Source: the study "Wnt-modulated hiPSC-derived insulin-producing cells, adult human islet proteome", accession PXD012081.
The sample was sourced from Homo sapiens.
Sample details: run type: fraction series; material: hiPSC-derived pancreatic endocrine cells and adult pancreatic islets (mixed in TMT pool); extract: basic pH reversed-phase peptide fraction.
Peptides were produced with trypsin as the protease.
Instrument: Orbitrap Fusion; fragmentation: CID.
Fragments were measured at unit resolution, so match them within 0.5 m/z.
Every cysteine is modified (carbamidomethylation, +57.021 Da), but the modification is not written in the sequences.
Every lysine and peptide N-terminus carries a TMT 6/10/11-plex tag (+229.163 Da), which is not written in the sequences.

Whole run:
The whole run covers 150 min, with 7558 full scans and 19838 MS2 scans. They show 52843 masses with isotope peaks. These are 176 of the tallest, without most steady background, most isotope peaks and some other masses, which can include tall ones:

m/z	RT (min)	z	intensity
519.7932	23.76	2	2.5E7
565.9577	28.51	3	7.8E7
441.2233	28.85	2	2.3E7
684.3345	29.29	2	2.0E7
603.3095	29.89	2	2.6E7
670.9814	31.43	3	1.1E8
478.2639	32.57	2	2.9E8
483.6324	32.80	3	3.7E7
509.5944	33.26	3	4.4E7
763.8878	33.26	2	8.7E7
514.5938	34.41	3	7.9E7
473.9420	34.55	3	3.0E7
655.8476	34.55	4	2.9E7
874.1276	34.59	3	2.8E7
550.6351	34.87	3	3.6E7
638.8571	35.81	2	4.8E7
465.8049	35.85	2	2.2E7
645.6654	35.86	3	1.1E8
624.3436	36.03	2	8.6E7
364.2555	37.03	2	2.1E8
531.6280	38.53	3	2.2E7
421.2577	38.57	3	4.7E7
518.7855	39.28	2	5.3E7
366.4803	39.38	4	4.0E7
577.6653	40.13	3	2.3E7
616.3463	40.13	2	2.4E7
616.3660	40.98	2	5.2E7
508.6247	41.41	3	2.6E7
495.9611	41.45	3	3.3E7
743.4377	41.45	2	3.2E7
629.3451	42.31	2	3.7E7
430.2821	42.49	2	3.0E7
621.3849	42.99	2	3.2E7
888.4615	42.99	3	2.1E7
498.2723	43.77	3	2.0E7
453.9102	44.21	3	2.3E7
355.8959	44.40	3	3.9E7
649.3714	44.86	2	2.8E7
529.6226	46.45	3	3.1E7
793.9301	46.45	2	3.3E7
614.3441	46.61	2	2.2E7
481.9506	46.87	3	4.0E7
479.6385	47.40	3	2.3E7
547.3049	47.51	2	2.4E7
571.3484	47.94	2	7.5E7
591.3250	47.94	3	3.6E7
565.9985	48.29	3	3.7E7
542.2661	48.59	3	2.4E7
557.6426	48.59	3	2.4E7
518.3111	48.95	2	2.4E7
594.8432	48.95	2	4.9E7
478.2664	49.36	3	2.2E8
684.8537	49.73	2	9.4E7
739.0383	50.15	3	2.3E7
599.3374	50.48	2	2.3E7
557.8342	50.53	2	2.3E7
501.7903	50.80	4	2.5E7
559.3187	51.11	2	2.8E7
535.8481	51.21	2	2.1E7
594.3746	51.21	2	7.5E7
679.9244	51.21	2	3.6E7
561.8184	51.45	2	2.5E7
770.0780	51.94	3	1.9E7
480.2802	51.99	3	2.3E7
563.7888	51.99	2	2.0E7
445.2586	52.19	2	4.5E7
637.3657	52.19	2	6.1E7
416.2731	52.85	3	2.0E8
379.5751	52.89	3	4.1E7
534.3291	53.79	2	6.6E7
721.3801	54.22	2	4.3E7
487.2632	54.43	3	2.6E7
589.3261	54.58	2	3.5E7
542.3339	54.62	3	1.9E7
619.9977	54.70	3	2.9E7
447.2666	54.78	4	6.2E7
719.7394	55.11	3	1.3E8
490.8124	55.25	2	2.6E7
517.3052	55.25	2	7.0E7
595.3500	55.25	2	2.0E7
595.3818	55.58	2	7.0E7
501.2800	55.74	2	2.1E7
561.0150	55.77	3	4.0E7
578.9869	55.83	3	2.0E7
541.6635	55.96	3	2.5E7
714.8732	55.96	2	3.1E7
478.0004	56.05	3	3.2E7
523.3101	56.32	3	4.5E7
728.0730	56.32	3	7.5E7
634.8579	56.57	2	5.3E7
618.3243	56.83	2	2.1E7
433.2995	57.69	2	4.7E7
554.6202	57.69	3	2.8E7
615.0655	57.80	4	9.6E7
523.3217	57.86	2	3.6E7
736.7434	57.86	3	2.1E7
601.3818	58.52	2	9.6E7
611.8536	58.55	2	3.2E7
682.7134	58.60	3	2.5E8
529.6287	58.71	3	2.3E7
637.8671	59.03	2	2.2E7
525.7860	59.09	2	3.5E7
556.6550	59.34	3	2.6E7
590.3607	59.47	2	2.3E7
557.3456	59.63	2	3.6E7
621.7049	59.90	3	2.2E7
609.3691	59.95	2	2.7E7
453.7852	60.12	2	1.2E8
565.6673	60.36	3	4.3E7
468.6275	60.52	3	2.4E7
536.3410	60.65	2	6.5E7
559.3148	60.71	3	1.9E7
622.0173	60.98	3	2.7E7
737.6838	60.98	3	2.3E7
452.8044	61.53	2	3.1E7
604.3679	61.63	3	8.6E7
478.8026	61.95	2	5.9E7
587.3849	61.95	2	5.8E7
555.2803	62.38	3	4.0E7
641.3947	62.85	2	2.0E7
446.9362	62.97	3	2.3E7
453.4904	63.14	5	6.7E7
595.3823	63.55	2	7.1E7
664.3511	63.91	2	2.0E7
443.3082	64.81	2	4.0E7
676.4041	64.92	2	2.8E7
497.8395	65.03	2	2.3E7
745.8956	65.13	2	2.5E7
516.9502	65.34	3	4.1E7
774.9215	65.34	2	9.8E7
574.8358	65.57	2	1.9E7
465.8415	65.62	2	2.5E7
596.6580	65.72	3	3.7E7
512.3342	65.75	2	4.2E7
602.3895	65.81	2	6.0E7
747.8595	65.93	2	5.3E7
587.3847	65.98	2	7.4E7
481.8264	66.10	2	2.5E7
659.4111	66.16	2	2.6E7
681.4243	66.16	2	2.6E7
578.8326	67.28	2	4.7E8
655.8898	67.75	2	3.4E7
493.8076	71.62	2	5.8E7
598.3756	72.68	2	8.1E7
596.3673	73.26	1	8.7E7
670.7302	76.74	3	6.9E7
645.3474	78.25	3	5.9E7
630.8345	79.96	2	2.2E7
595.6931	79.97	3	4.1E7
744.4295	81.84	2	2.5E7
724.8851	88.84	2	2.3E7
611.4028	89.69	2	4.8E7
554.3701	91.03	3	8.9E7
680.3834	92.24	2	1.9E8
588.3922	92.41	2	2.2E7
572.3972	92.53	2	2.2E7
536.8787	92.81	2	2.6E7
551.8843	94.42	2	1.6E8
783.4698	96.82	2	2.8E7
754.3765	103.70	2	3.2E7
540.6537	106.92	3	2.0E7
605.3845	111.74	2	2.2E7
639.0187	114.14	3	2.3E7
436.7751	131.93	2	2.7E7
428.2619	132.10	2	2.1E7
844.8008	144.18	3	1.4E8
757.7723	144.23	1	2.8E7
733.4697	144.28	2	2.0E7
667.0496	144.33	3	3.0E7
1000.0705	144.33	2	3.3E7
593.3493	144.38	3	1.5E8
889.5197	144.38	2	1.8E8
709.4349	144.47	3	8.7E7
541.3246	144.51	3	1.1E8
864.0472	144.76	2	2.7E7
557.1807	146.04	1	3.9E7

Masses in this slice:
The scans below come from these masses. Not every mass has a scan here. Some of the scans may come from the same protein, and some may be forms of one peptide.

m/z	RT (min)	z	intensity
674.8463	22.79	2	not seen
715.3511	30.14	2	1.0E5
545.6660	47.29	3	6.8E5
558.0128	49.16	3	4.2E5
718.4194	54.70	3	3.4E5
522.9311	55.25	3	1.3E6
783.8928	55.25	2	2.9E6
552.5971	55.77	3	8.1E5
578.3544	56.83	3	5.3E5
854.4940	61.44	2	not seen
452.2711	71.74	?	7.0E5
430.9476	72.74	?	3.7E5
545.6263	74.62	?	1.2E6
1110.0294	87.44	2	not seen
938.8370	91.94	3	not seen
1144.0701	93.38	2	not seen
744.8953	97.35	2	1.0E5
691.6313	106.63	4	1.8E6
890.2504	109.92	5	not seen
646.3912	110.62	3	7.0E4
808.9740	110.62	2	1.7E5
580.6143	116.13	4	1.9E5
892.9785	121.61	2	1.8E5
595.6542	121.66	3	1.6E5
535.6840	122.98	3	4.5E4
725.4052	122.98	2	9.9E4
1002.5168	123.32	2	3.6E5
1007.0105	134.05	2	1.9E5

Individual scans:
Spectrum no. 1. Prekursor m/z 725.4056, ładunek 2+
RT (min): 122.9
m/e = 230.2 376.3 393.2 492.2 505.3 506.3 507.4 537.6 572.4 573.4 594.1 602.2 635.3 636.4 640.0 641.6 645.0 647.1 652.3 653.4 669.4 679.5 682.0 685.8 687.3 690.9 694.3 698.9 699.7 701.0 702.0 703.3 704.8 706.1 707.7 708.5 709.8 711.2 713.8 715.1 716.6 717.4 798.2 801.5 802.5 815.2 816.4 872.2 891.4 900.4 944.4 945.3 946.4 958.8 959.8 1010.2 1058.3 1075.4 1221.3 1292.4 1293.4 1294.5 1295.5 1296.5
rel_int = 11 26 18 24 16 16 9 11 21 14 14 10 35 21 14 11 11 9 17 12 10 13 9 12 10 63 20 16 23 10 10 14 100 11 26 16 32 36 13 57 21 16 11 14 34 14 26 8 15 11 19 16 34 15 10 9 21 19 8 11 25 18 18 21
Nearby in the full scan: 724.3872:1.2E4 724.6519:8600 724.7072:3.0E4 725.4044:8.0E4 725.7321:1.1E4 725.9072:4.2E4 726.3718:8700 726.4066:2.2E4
Matched peaks: {"y1": 376.3, "b1": 393.2, "y2": 505.3, "b3": 635.3, "y3": 652.3, "precursor-18^2+": 716.6, "y5": 944.4}
Peptide call: YLEYFEK 0.90
From: Tetratricopeptide repeat protein 13 (TTC13, Q8NBP0)

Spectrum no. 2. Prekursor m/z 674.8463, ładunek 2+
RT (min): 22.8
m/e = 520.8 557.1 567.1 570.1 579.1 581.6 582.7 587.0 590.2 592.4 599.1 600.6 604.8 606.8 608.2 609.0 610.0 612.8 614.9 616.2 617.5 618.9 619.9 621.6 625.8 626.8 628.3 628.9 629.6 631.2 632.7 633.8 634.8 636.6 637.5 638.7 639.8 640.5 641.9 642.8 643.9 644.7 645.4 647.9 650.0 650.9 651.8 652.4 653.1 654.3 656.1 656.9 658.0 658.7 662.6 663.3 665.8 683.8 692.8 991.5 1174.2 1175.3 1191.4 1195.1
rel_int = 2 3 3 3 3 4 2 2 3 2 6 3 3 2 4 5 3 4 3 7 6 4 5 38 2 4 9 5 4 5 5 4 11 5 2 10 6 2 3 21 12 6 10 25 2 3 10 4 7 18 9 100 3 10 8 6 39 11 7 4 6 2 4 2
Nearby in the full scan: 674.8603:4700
Matched peaks: {"b3": 590.2, "y5": 631.2, "precursor-18^2+": 665.8, "y8": 991.5}
Peptide call: QTMQNLNDR 0.30
From: Keratin, type I cytoskeletal 24 (KRT24, Q2M2I5) (or a close relative), a common contaminant, if the peptide is right

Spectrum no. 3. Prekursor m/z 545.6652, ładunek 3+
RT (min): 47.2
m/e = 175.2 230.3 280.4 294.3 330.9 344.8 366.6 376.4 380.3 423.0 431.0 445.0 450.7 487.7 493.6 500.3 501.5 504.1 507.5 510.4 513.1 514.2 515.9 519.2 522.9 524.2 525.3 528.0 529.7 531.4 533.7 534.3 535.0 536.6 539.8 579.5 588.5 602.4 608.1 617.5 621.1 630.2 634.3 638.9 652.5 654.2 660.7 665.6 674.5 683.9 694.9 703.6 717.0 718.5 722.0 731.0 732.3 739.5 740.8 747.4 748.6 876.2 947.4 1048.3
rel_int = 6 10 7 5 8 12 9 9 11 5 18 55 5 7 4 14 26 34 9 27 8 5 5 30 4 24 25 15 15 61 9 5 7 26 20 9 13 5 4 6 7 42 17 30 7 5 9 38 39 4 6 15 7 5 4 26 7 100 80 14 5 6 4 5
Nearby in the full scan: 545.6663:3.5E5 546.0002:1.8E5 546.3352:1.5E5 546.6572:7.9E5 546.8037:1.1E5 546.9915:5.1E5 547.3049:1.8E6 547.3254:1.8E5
Matched peaks: {"y1": 175.2, "b1^2+": 294.3, "b2^2+": 344.8, "b3^2+": 380.3, "b4^2+": 445.0, "b5^2+": 501.5, "precursor-18^3+": 539.8, "b7-18^2+": 579.5, "b7^2+": 588.5, "b8-18^2+": 630.2, "y6": 634.3, "b8^2+": 638.9, "b9-18^2+": 665.6, "b9^2+": 674.5, "b10^2+": 731.0, "y7": 747.4, "y7 iso1": 748.6, "y9": 947.4}
Peptide call: KTAEISSTALR 0.99
From: Inositol hexakisphosphate and diphosphoinositol-pentakisphosphate kinase 2 (PPIP5K2, O43314)

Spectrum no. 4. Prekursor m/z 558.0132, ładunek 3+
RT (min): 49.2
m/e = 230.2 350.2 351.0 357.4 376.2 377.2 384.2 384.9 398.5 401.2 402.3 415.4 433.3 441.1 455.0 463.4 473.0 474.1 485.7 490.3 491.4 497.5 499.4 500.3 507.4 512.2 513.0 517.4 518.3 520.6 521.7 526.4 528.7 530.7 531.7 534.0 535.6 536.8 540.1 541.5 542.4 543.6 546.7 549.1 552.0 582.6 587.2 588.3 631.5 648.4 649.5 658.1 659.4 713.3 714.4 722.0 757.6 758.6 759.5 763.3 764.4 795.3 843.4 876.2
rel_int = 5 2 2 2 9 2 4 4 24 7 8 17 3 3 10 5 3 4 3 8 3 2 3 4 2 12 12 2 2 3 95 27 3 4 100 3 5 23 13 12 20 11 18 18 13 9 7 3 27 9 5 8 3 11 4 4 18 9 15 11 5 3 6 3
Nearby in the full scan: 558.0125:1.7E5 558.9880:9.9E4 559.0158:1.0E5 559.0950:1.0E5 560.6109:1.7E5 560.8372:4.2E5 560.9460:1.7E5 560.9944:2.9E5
Matched peaks: {"y1": 376.2, "y1 iso1": 377.2, "b3^2+": 415.4, "b4-18^2+": 455.0, "y2": 463.4, "b5^2+": 521.7, "y3-18": 542.4, "precursor-18^3+": 552.0, "y4": 631.5, "y6": 843.4}
Peptide call: LKEPDAPSK 0.60
From: Chromobox protein homolog 2 (CBX2, Q14781), if the peptide is right

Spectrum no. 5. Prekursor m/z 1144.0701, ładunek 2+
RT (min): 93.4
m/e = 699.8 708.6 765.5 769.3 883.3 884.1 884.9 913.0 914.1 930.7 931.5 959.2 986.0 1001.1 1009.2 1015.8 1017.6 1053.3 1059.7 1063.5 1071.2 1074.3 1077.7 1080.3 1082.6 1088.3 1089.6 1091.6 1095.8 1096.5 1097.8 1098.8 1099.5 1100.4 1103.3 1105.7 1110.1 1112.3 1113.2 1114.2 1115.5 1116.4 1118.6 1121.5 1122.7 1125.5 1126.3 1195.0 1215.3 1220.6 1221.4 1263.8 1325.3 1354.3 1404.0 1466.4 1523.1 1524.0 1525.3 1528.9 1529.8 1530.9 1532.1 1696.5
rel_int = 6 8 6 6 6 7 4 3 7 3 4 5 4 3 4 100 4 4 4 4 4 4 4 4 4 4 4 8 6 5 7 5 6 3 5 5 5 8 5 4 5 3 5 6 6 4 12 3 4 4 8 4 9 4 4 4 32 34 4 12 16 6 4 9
Matched peaks: {"y8-17": 883.3, "y9": 1015.8, "b9": 1118.6}
Peptide call: HPGLGELGQGPDSYGSPSFR 0.35
From: Nuclear receptor ROR-gamma (RORC, P51449), if the peptide is right

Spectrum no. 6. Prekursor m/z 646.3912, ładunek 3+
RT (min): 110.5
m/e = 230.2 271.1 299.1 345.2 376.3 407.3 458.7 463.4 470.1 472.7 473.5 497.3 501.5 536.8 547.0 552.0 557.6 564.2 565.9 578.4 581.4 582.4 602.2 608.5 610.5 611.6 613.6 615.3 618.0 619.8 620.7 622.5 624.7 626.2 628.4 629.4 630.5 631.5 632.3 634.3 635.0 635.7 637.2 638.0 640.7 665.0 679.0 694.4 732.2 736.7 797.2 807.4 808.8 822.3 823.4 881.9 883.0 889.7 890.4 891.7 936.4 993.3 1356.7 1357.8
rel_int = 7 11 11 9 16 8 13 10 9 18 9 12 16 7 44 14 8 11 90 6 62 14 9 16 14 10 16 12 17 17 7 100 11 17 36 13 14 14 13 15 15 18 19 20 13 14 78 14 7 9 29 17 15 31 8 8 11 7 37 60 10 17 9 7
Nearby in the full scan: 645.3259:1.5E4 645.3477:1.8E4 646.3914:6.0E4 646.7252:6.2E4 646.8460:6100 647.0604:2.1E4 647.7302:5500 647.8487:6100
Matched peaks: {"y2-17": 271.1, "b1": 345.2, "b4^2+": 472.7, "y9^2+": 497.3, "b5^2+": 501.5, "y5-17": 564.2, "b6^2+": 565.9, "y5": 581.4, "y5 iso1": 582.4, "b7^2+": 622.5, "precursor-18^3+": 640.7, "b8^2+": 679.0, "y6": 694.4, "y12^2+": 797.2, "y7": 807.4, "b12^2+": 881.9, "y8": 936.4, "y9": 993.3, "b8": 1356.7, "b8 iso1": 1357.8}
Peptide call: DKNQGELIPPVLR 0.99
From: Rho GTPase-activating protein 8 (ARHGAP8, P85298)

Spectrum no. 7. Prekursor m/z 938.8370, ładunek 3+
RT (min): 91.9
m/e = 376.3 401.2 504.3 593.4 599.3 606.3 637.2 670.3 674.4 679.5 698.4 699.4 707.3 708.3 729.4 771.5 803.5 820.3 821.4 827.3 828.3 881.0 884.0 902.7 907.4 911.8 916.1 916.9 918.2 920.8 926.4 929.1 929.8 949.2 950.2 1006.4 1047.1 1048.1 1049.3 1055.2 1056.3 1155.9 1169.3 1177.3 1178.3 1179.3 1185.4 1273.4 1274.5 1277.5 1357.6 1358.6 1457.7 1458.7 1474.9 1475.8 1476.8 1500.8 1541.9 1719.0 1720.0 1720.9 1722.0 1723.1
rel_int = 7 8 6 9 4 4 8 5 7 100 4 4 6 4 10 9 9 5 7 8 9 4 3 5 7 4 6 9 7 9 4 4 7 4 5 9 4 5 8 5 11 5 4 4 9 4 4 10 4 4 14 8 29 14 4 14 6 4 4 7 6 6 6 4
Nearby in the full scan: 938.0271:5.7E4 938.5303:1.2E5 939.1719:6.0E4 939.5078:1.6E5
Matched peaks: {"y1": 376.3, "y2": 504.3, "b7^2+": 593.4, "y3-18": 599.3, "y9^2+": 637.2, "y4": 674.4, "b9^2+": 679.5, "b2-18": 698.4, "y11^2+": 729.4, "b11^2+": 771.5, "y5": 803.5, "y6": 918.2, "b5-17": 926.4, "b15^2+": 1006.4, "b6": 1056.3, "b18^2+": 1155.9, "b7": 1185.4, "y9": 1273.4, "y9 iso1": 1274.5, "b9": 1357.6, "b9 iso1": 1358.6, "y11": 1457.7, "y11 iso1": 1458.7}
Peptide call: KELGGLEGDPSPEEDEGIQK 0.99
From: Protein canopy homolog 3 (CNPY3, Q9BT09)

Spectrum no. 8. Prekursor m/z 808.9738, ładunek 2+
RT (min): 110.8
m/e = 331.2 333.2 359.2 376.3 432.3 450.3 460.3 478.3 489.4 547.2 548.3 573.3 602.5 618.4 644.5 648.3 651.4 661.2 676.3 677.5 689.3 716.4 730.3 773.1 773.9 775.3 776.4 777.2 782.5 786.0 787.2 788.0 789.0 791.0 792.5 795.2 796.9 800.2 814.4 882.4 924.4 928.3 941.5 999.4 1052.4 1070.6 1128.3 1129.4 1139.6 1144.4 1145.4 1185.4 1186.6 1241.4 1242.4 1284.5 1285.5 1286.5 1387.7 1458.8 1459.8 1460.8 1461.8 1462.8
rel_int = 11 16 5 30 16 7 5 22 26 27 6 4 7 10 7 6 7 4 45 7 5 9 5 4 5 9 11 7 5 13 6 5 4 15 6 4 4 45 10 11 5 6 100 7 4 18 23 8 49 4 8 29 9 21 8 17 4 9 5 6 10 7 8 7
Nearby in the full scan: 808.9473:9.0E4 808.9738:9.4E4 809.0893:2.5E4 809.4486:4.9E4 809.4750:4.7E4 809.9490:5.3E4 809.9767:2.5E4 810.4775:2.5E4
Matched peaks: {"b1": 331.2, "y1-17": 359.2, "y1": 376.3, "a2": 450.3, "b2-18": 460.3, "b2": 478.3, "y2": 489.4, "a3": 547.2, "y3": 618.4, "a4": 661.2, "b4": 689.3, "precursor-18^2+": 800.2, "y5": 814.4, "b6-18": 882.4, "b7": 999.4, "b8": 1128.3, "b8 iso1": 1129.4, "y8": 1139.6, "y9": 1286.5}
Peptide call: TFPNNPVELK 0.99
From: Dystonin (DST, Q03001)

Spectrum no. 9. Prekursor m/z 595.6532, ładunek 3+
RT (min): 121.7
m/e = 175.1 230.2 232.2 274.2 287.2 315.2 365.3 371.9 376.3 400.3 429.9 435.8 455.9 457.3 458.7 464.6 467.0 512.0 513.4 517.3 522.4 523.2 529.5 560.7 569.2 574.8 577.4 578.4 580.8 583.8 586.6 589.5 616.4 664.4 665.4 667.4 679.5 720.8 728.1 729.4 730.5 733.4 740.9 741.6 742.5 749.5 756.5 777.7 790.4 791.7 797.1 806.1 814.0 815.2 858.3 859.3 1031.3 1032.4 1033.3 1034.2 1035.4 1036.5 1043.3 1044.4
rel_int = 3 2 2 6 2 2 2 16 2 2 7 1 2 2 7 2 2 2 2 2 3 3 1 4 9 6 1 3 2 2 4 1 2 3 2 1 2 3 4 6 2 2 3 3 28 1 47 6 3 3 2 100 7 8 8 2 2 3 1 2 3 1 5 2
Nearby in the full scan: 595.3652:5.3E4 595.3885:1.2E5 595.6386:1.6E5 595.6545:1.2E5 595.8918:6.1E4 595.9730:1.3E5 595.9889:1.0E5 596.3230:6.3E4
Matched peaks: {"y1": 175.1, "y2": 232.2, "y7^2+": 371.9, "y5": 517.3, "b7^2+": 522.4, "b3": 616.4, "b4": 729.4, "b4 iso1": 730.5, "y7": 742.5, "b13^2+": 806.1, "b5": 858.3, "b5 iso1": 859.3}
Peptide call: ISWLEGQPQDAVGR 0.99
From: DnaJ homolog subfamily C member 17 (DNAJC17, Q9NVM6)

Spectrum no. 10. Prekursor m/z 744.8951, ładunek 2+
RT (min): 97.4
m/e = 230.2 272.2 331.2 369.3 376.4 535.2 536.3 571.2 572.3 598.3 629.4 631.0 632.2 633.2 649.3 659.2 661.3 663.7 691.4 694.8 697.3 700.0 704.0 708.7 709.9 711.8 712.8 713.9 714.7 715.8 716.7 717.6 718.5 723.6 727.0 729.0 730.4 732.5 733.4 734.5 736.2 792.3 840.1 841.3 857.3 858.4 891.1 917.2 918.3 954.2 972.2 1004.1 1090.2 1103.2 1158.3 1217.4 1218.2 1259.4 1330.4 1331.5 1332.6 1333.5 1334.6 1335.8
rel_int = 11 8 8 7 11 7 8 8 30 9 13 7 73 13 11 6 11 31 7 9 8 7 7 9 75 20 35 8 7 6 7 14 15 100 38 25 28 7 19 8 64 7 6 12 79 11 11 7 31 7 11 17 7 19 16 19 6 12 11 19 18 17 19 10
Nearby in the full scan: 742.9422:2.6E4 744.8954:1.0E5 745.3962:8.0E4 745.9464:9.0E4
Matched peaks: {"y5": 598.3, "b3": 632.2, "b3 iso1": 633.2, "y6": 697.3, "b4": 792.3, "y7-17": 840.1, "y7": 857.3, "y7 iso1": 858.4, "b5": 891.1, "y8-18": 954.2, "y8": 972.2, "b6": 1004.1, "b7": 1103.2, "y9": 1158.3, "b8": 1217.4, "b8 iso1": 1218.2}
Peptide call: TWDCVLVNPR 0.99
From: 85/88 kDa calcium-independent phospholipase A2 (PLA2G6, O60733)

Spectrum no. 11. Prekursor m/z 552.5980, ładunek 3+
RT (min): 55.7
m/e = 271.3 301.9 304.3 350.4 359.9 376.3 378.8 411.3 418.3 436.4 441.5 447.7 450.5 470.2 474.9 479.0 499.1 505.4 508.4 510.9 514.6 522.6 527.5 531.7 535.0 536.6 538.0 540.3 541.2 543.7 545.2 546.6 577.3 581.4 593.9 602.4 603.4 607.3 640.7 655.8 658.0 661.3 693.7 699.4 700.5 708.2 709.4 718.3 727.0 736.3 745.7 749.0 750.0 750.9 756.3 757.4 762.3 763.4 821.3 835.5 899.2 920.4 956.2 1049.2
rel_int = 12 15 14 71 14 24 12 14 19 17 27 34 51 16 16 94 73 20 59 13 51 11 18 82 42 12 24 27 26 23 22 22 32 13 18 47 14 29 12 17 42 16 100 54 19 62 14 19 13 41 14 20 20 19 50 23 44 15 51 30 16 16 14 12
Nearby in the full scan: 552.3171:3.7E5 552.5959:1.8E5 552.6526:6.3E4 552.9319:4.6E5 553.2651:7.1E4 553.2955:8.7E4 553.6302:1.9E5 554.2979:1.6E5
Matched peaks: {"y2": 271.3, "y5^2+": 304.3, "y7^2+": 418.3, "y4": 470.2, "y8^2+": 474.9, "b11^3+": 508.4, "y9^2+": 540.3, "precursor-18^3+": 546.6, "b3": 577.3, "b8^2+": 593.9, "y5": 607.3, "b9^2+": 658.0, "b10^2+": 693.7, "b4": 708.2, "b4 iso1": 709.4, "y6": 736.3, "b11^2+": 762.3, "b5": 821.3, "y7": 835.5, "b6": 920.4}
Peptide call: SMEMLVEHQAHD 0.99
From: 26S proteasome non-ATPase regulatory subunit 13 (PSMD13, Q9UNM6)

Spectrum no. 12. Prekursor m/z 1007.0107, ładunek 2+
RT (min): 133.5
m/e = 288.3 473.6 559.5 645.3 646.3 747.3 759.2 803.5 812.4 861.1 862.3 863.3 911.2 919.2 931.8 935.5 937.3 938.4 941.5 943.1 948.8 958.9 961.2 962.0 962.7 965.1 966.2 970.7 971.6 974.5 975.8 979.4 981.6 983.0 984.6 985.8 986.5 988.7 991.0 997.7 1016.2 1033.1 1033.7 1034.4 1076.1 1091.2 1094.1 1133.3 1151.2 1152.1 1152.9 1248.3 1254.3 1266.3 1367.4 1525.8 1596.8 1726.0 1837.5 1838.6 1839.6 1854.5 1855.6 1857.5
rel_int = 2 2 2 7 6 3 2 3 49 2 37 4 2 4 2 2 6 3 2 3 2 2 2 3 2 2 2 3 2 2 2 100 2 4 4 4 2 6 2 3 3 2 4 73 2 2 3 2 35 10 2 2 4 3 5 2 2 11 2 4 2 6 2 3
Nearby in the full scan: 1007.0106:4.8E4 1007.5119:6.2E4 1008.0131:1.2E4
Matched peaks: nothing assigned
Peptide call: not identified

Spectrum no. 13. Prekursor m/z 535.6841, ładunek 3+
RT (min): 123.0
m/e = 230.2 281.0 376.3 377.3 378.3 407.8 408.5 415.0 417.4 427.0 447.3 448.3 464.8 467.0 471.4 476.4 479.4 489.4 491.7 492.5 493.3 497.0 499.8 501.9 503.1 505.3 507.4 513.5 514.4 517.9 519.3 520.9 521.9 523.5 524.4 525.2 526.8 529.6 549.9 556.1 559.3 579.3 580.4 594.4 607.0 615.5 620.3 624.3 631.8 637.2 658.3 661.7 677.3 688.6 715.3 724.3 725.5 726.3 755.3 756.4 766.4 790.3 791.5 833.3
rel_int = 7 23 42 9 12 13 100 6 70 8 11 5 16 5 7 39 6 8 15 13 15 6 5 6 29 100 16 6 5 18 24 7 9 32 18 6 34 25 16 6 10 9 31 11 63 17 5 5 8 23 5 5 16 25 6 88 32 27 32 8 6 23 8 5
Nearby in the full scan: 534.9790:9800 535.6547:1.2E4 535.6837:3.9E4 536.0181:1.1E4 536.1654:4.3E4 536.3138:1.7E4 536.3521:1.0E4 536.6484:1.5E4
Matched peaks: {"y1": 376.3, "y1 iso1": 377.3, "b3^2+": 408.5, "b4^2+": 464.8, "b5^2+": 493.3, "y2": 507.4, "b6^2+": 549.9, "b7^2+": 615.5, "y3": 620.3, "y7^2+": 631.8, "y4": 677.3, "y5": 790.3, "y5 iso1": 791.5}
Peptide call: LKDLGIMK 0.99
From: Xaa-Pro aminopeptidase 3 (XPNPEP3, Q9NQH7)

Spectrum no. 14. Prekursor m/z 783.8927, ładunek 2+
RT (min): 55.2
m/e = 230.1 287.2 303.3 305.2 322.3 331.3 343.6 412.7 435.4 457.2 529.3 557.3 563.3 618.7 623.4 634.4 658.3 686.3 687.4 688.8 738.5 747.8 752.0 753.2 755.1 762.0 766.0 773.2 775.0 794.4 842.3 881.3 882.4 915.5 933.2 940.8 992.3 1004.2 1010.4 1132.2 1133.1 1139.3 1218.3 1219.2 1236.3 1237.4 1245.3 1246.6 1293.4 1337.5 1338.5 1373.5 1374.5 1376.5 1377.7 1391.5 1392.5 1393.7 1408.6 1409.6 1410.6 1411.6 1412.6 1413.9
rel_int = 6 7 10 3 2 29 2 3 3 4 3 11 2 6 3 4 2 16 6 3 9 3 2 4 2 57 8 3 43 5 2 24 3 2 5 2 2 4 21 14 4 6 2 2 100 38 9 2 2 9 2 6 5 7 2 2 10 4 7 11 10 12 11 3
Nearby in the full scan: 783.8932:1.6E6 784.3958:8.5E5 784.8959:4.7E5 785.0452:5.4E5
Matched peaks: {"a1": 303.3, "y2": 322.3, "b1": 331.3, "y3": 435.4, "a3": 529.3, "b3": 557.3, "y4": 563.3, "y10^2+": 618.7, "y5": 634.4, "a4": 658.3, "b4": 686.3, "b4 iso1": 687.4, "b5": 773.2, "precursor-18^2+": 775.0, "y6": 794.4, "y7": 881.3, "y7 iso1": 882.4, "b6-18": 915.5, "b6": 933.2, "y8-18": 992.3, "b7": 1004.2, "y8": 1010.4, "b8": 1132.2, "b8 iso1": 1133.1, "y9": 1139.3, "y10": 1236.3, "y10 iso1": 1237.4, "b9": 1245.3, "b10": 1392.5, "b10 iso1": 1393.7}
Peptide call: TPEESCAQIFR 0.99
From: ATPase family AAA domain-containing protein 2B (ATAD2B, Q9ULI0)

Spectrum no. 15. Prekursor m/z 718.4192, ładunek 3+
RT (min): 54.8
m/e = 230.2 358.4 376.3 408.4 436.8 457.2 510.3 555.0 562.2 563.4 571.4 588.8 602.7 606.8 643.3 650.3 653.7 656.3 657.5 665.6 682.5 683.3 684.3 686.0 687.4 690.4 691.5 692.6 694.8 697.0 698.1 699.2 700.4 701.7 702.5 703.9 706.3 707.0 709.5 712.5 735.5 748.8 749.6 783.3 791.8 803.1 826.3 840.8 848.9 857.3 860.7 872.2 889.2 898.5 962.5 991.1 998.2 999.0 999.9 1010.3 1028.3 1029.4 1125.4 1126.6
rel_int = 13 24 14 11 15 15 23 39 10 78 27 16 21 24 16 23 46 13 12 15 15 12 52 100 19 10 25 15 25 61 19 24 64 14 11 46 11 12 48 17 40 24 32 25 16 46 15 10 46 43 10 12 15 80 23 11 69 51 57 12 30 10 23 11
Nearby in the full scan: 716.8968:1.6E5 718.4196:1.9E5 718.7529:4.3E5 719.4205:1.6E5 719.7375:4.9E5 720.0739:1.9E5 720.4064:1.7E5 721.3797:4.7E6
Matched peaks: {"y1": 376.3, "b2": 457.2, "y8^2+ or b9^2+": 563.4, "b3": 571.4, "y9^2+": 606.8, "a4": 656.3, "b4": 684.3, "y11^2+": 686.0, "y4-17": 699.2, "precursor-18^3+": 712.5, "y12^2+": 735.5, "b5": 783.3, "y13^2+": 791.8, "y5-18": 826.3, "y14^2+": 848.9, "y15^2+": 898.5, "y7 or b8": 1028.3, "b9 or y8": 1125.4}
Peptide call: QVNIVGTSPPSQPSRK 0.99
From: Protein sidekick-2 (SDK2, Q58EX2)

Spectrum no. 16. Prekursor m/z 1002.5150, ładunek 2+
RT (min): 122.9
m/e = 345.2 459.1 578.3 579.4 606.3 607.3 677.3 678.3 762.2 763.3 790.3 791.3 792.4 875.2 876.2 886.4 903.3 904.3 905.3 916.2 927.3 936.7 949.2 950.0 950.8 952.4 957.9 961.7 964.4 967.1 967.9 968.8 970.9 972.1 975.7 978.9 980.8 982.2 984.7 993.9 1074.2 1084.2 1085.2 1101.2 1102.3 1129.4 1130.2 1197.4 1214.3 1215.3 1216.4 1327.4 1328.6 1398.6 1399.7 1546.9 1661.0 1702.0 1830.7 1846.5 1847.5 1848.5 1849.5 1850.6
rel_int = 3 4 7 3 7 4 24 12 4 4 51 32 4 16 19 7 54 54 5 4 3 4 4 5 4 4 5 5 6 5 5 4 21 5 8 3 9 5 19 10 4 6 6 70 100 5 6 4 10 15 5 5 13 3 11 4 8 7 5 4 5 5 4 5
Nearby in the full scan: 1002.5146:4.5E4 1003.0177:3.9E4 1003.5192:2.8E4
Matched peaks: {"b1": 345.2, "b2": 459.1, "b3": 606.3, "b4": 677.3, "b4 iso1": 678.3, "a5": 762.2, "b5": 790.3, "b5 iso1": 791.3, "y8": 875.2, "b6-17": 886.4, "b6": 903.3, "b7-18": 982.2, "y10-17": 1084.2, "y10": 1101.2, "b8": 1129.4, "y11-17": 1197.4, "y11": 1214.3, "y12": 1327.4, "y13": 1398.6}
Peptide call: DNFALIPEGTNGIEER 0.90
From: Dihydropyrimidinase-related protein 4 (DPYSL4, O14531)

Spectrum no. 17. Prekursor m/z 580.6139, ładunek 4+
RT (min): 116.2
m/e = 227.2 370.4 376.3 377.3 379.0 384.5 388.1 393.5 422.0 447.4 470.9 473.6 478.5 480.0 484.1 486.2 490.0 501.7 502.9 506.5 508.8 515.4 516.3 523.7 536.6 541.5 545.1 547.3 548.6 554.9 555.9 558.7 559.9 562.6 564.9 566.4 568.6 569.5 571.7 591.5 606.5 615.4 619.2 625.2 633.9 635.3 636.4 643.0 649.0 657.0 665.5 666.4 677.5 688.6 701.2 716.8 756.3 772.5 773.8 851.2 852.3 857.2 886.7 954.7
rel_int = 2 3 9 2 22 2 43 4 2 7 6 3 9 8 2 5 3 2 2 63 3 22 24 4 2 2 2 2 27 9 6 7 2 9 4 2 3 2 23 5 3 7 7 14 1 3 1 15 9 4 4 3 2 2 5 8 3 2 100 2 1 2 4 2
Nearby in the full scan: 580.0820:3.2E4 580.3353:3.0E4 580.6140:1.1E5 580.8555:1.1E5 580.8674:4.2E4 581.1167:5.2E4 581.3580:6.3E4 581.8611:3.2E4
Matched peaks: {"y1": 376.3, "y1 iso1": 377.3, "y5^2+": 388.1, "y2": 447.4, "b10^3+": 478.5, "b11^3+": 516.3, "y3 or b12^3+": 548.6, "b6^2+": 554.9, "y10^2+": 606.5, "b14^3+": 625.2, "b15^3+": 649.0, "b11^2+": 773.8, "b13^2+": 886.7}
Peptide call: HLLASKPLGGLPETAK 0.99
From: Dystonin (DST, Q03001)

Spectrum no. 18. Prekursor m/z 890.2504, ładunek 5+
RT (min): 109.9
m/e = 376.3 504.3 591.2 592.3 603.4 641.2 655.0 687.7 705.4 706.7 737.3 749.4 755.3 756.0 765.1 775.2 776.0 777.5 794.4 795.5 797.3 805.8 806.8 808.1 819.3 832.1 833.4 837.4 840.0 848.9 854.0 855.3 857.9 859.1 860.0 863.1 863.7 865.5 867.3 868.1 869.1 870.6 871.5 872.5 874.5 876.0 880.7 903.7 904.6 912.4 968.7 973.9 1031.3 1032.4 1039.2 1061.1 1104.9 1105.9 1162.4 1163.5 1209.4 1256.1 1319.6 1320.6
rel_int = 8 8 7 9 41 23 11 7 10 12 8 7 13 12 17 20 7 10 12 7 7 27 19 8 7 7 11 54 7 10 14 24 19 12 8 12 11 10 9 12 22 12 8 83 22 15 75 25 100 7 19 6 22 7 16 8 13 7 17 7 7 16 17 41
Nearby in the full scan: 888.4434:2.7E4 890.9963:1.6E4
Matched peaks: {"y1": 376.3, "y7^2+": 641.2, "b17^3+": 775.2, "b19^3+": 837.4, "b6-17": 872.5, "y13^2+": 968.7, "b15^2+": 1031.3, "b16^2+": 1104.9, "b17^2+": 1162.4, "b20^2+": 1319.6}
Peptide call: FQPSTVHDYRQEEDVFDGEEPVTTQTSEETKK via the M+3 peak 0.85
From: Dystonin (DST, Q03001)

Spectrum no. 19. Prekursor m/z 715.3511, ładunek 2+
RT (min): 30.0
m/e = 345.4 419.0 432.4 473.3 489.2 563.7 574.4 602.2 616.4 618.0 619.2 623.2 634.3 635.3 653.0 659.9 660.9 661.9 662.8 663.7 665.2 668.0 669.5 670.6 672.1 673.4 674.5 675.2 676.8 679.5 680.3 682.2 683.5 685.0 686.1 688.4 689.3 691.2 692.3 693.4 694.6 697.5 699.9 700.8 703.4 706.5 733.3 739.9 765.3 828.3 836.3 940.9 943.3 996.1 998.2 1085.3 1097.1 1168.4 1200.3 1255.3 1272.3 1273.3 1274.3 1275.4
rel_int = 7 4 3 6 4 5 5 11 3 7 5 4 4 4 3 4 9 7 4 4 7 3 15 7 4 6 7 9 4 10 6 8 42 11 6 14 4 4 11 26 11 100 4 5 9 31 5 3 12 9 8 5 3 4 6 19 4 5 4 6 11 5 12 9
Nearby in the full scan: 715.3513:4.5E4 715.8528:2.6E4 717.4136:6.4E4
Matched peaks: {"b3": 489.2, "b4": 602.2, "y6": 665.2, "precursor-18^2+": 706.5, "b5": 765.3, "y7": 828.3, "b6": 836.3, "y9": 998.2, "y10": 1085.3, "b9": 1168.4, "b10": 1255.3}
Peptide call: DSGLYACTASR 0.99
From: Fibroblast growth factor receptor 2 (FGFR2, P21802)

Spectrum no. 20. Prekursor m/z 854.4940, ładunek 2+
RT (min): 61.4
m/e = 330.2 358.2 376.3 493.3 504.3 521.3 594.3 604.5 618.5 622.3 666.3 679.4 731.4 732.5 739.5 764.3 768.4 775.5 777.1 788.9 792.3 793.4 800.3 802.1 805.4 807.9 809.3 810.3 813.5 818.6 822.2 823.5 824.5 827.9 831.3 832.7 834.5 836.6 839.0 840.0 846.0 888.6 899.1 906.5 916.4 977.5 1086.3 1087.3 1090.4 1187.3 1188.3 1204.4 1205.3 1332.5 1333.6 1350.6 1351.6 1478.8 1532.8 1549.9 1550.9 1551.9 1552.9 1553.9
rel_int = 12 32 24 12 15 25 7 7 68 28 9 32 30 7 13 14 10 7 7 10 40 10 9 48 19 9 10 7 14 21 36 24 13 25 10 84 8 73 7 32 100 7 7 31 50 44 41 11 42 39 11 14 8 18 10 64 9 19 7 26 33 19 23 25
Matched peaks: {"a1": 330.2, "b1": 358.2, "y1": 376.3, "a2": 493.3, "y2": 504.3, "b2": 521.3, "b3-18": 604.5, "y3": 618.5, "b3": 622.3, "b4": 679.4, "y4": 731.4, "y4 iso1": 732.5, "a5": 764.3, "b5-17": 775.5, "b5": 792.3, "b5 iso1": 793.4, "y5": 802.1, "b6-18": 888.6, "b6": 906.5, "y6": 916.4, "b7": 977.5, "y8": 1086.3, "y8 iso1": 1087.3, "b8": 1090.4, "y9": 1187.3, "y9 iso1": 1188.3, "b9": 1204.4, "b9 iso1": 1205.3, "b10": 1332.5, "b10 iso1": 1333.6, "y10": 1350.6, "y10 iso1": 1351.6}
Peptide call: QYTGINAINQK 0.99
From: Actin-related protein 3B (ACTR3B, Q9P1U1) (or a close relative)

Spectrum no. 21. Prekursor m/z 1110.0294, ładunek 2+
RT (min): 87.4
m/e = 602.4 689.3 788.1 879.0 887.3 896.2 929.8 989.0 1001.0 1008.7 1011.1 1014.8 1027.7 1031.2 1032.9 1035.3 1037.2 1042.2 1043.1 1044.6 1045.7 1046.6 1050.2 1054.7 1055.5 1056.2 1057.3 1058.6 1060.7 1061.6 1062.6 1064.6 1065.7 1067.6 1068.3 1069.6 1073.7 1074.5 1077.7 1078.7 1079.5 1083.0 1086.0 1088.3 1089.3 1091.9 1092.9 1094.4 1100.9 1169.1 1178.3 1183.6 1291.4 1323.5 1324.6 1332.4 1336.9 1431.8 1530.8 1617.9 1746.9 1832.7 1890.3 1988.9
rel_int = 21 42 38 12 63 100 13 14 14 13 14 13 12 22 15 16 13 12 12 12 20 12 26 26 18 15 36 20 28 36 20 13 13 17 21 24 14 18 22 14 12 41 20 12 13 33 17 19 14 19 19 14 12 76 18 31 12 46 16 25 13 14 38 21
Matched peaks: {"b4": 602.4, "b5": 689.3, "b6": 788.1, "b7": 887.3, "y7": 896.2, "y8": 1011.1, "b8 or y9-18": 1050.2, "y9": 1068.3, "precursor-18^2+": 1100.9, "y10": 1169.1, "b11": 1323.5, "b11 iso1": 1324.6, "y11": 1332.4, "y12": 1431.8, "y13": 1530.8, "b15": 1832.7}
Peptide call: VGSESVVYTGDYNMTPDR 0.99
From: Integrator complex subunit 11 (INTS11, Q5TA45)

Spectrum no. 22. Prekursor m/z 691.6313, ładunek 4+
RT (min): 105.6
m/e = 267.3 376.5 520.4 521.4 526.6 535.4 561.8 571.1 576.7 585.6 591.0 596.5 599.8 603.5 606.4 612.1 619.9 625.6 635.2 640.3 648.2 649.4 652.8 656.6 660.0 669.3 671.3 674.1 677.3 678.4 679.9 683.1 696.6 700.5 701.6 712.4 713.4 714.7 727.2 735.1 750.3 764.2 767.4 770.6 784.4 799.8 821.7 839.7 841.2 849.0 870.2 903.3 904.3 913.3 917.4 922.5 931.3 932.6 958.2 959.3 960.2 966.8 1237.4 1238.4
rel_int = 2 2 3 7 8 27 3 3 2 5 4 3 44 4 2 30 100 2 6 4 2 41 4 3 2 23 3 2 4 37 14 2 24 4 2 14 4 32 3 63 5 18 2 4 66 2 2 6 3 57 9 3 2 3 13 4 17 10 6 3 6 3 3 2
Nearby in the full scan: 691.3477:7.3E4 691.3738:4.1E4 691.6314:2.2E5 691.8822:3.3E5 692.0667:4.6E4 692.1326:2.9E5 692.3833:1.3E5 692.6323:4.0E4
Matched peaks: {"y9^2+ or a3": 535.4, "y16^3+": 612.1, "y12^2+": 669.3, "b4": 678.4, "y8": 712.4, "y8 iso1": 713.4, "b11^2+": 714.7, "b12^2+": 764.2, "y14^2+ or b19^3+": 784.4, "y15^2+": 849.0, "y16^2+": 917.4, "b7": 931.3}
Peptide call: GLYDGPVHEVMVPAKPGSGAPAR 0.99
From: Dihydropyrimidinase-related protein 4 (DPYSL4, O14531)

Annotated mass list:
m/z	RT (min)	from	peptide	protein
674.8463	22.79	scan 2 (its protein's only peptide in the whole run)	QTMQNLNDR (only a guess)	KRT24 (or a close relative), a contaminant, if the peptide is right (rests on one peptide)
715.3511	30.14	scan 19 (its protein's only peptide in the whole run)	DSGLYACTASR	FGFR2 (rests on one peptide)
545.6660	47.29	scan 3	KTAEISSTALR	PPIP5K2
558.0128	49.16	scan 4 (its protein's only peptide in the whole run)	LKEPDAPSK (uncertain)	CBX2, if the peptide is right (rests on one peptide)
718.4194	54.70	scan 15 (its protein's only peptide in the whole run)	QVNIVGTSPPSQPSRK	SDK2 (rests on one peptide)
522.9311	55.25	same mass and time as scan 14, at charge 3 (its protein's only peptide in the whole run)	TPEESCAQIFR	ATAD2B (rests on one peptide)
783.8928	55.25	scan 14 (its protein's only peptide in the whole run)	TPEESCAQIFR	ATAD2B (rests on one peptide)
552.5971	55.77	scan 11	SMEMLVEHQAHD	PSMD13
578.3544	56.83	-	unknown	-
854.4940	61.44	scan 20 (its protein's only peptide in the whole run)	QYTGINAINQK	ACTR3B (or a close relative) (rests on one peptide)
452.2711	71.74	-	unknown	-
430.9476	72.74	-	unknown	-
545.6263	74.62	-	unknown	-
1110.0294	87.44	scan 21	VGSESVVYTGDYNMTPDR	INTS11
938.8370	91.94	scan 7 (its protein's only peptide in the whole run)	KELGGLEGDPSPEEDEGIQK	CNPY3 (rests on one peptide)
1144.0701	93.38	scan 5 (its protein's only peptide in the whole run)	HPGLGELGQGPDSYGSPSFR (only a guess)	RORC, if the peptide is right (rests on one peptide)
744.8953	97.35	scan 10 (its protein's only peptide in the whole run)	TWDCVLVNPR	PLA2G6 (rests on one peptide)
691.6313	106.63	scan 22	GLYDGPVHEVMVPAKPGSGAPAR	DPYSL4
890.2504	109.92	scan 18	FQPSTVHDYRQEEDVFDGEEPVTTQTSEETKK via the M+3 peak	DST
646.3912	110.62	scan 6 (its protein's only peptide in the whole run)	DKNQGELIPPVLR	ARHGAP8 (rests on one peptide)
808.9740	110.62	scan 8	TFPNNPVELK	DST
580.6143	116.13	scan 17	HLLASKPLGGLPETAK	DST
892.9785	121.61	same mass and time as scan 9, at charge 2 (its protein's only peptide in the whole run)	ISWLEGQPQDAVGR	DNAJC17 (rests on one peptide)
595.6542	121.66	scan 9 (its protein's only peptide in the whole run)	ISWLEGQPQDAVGR	DNAJC17 (rests on one peptide)
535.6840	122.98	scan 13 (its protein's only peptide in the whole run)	LKDLGIMK	XPNPEP3 (rests on one peptide)
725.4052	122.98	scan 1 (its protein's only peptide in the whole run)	YLEYFEK	TTC13 (rests on one peptide)
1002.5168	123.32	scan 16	DNFALIPEGTNGIEER	DPYSL4
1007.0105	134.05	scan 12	unknown	-

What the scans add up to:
- Scans 8, 17 and 18: 3 peptides of Dystonin (DST, Q03001). These scans cover residues 298-307, 1957-1988 and 6508-6523 of its 7570 residues.
- Scans 16 and 22: 2 peptides of Dihydropyrimidinase-related protein 4 (DPYSL4, O14531). These scans cover residues 346-361 and 497-519 of its 572 residues.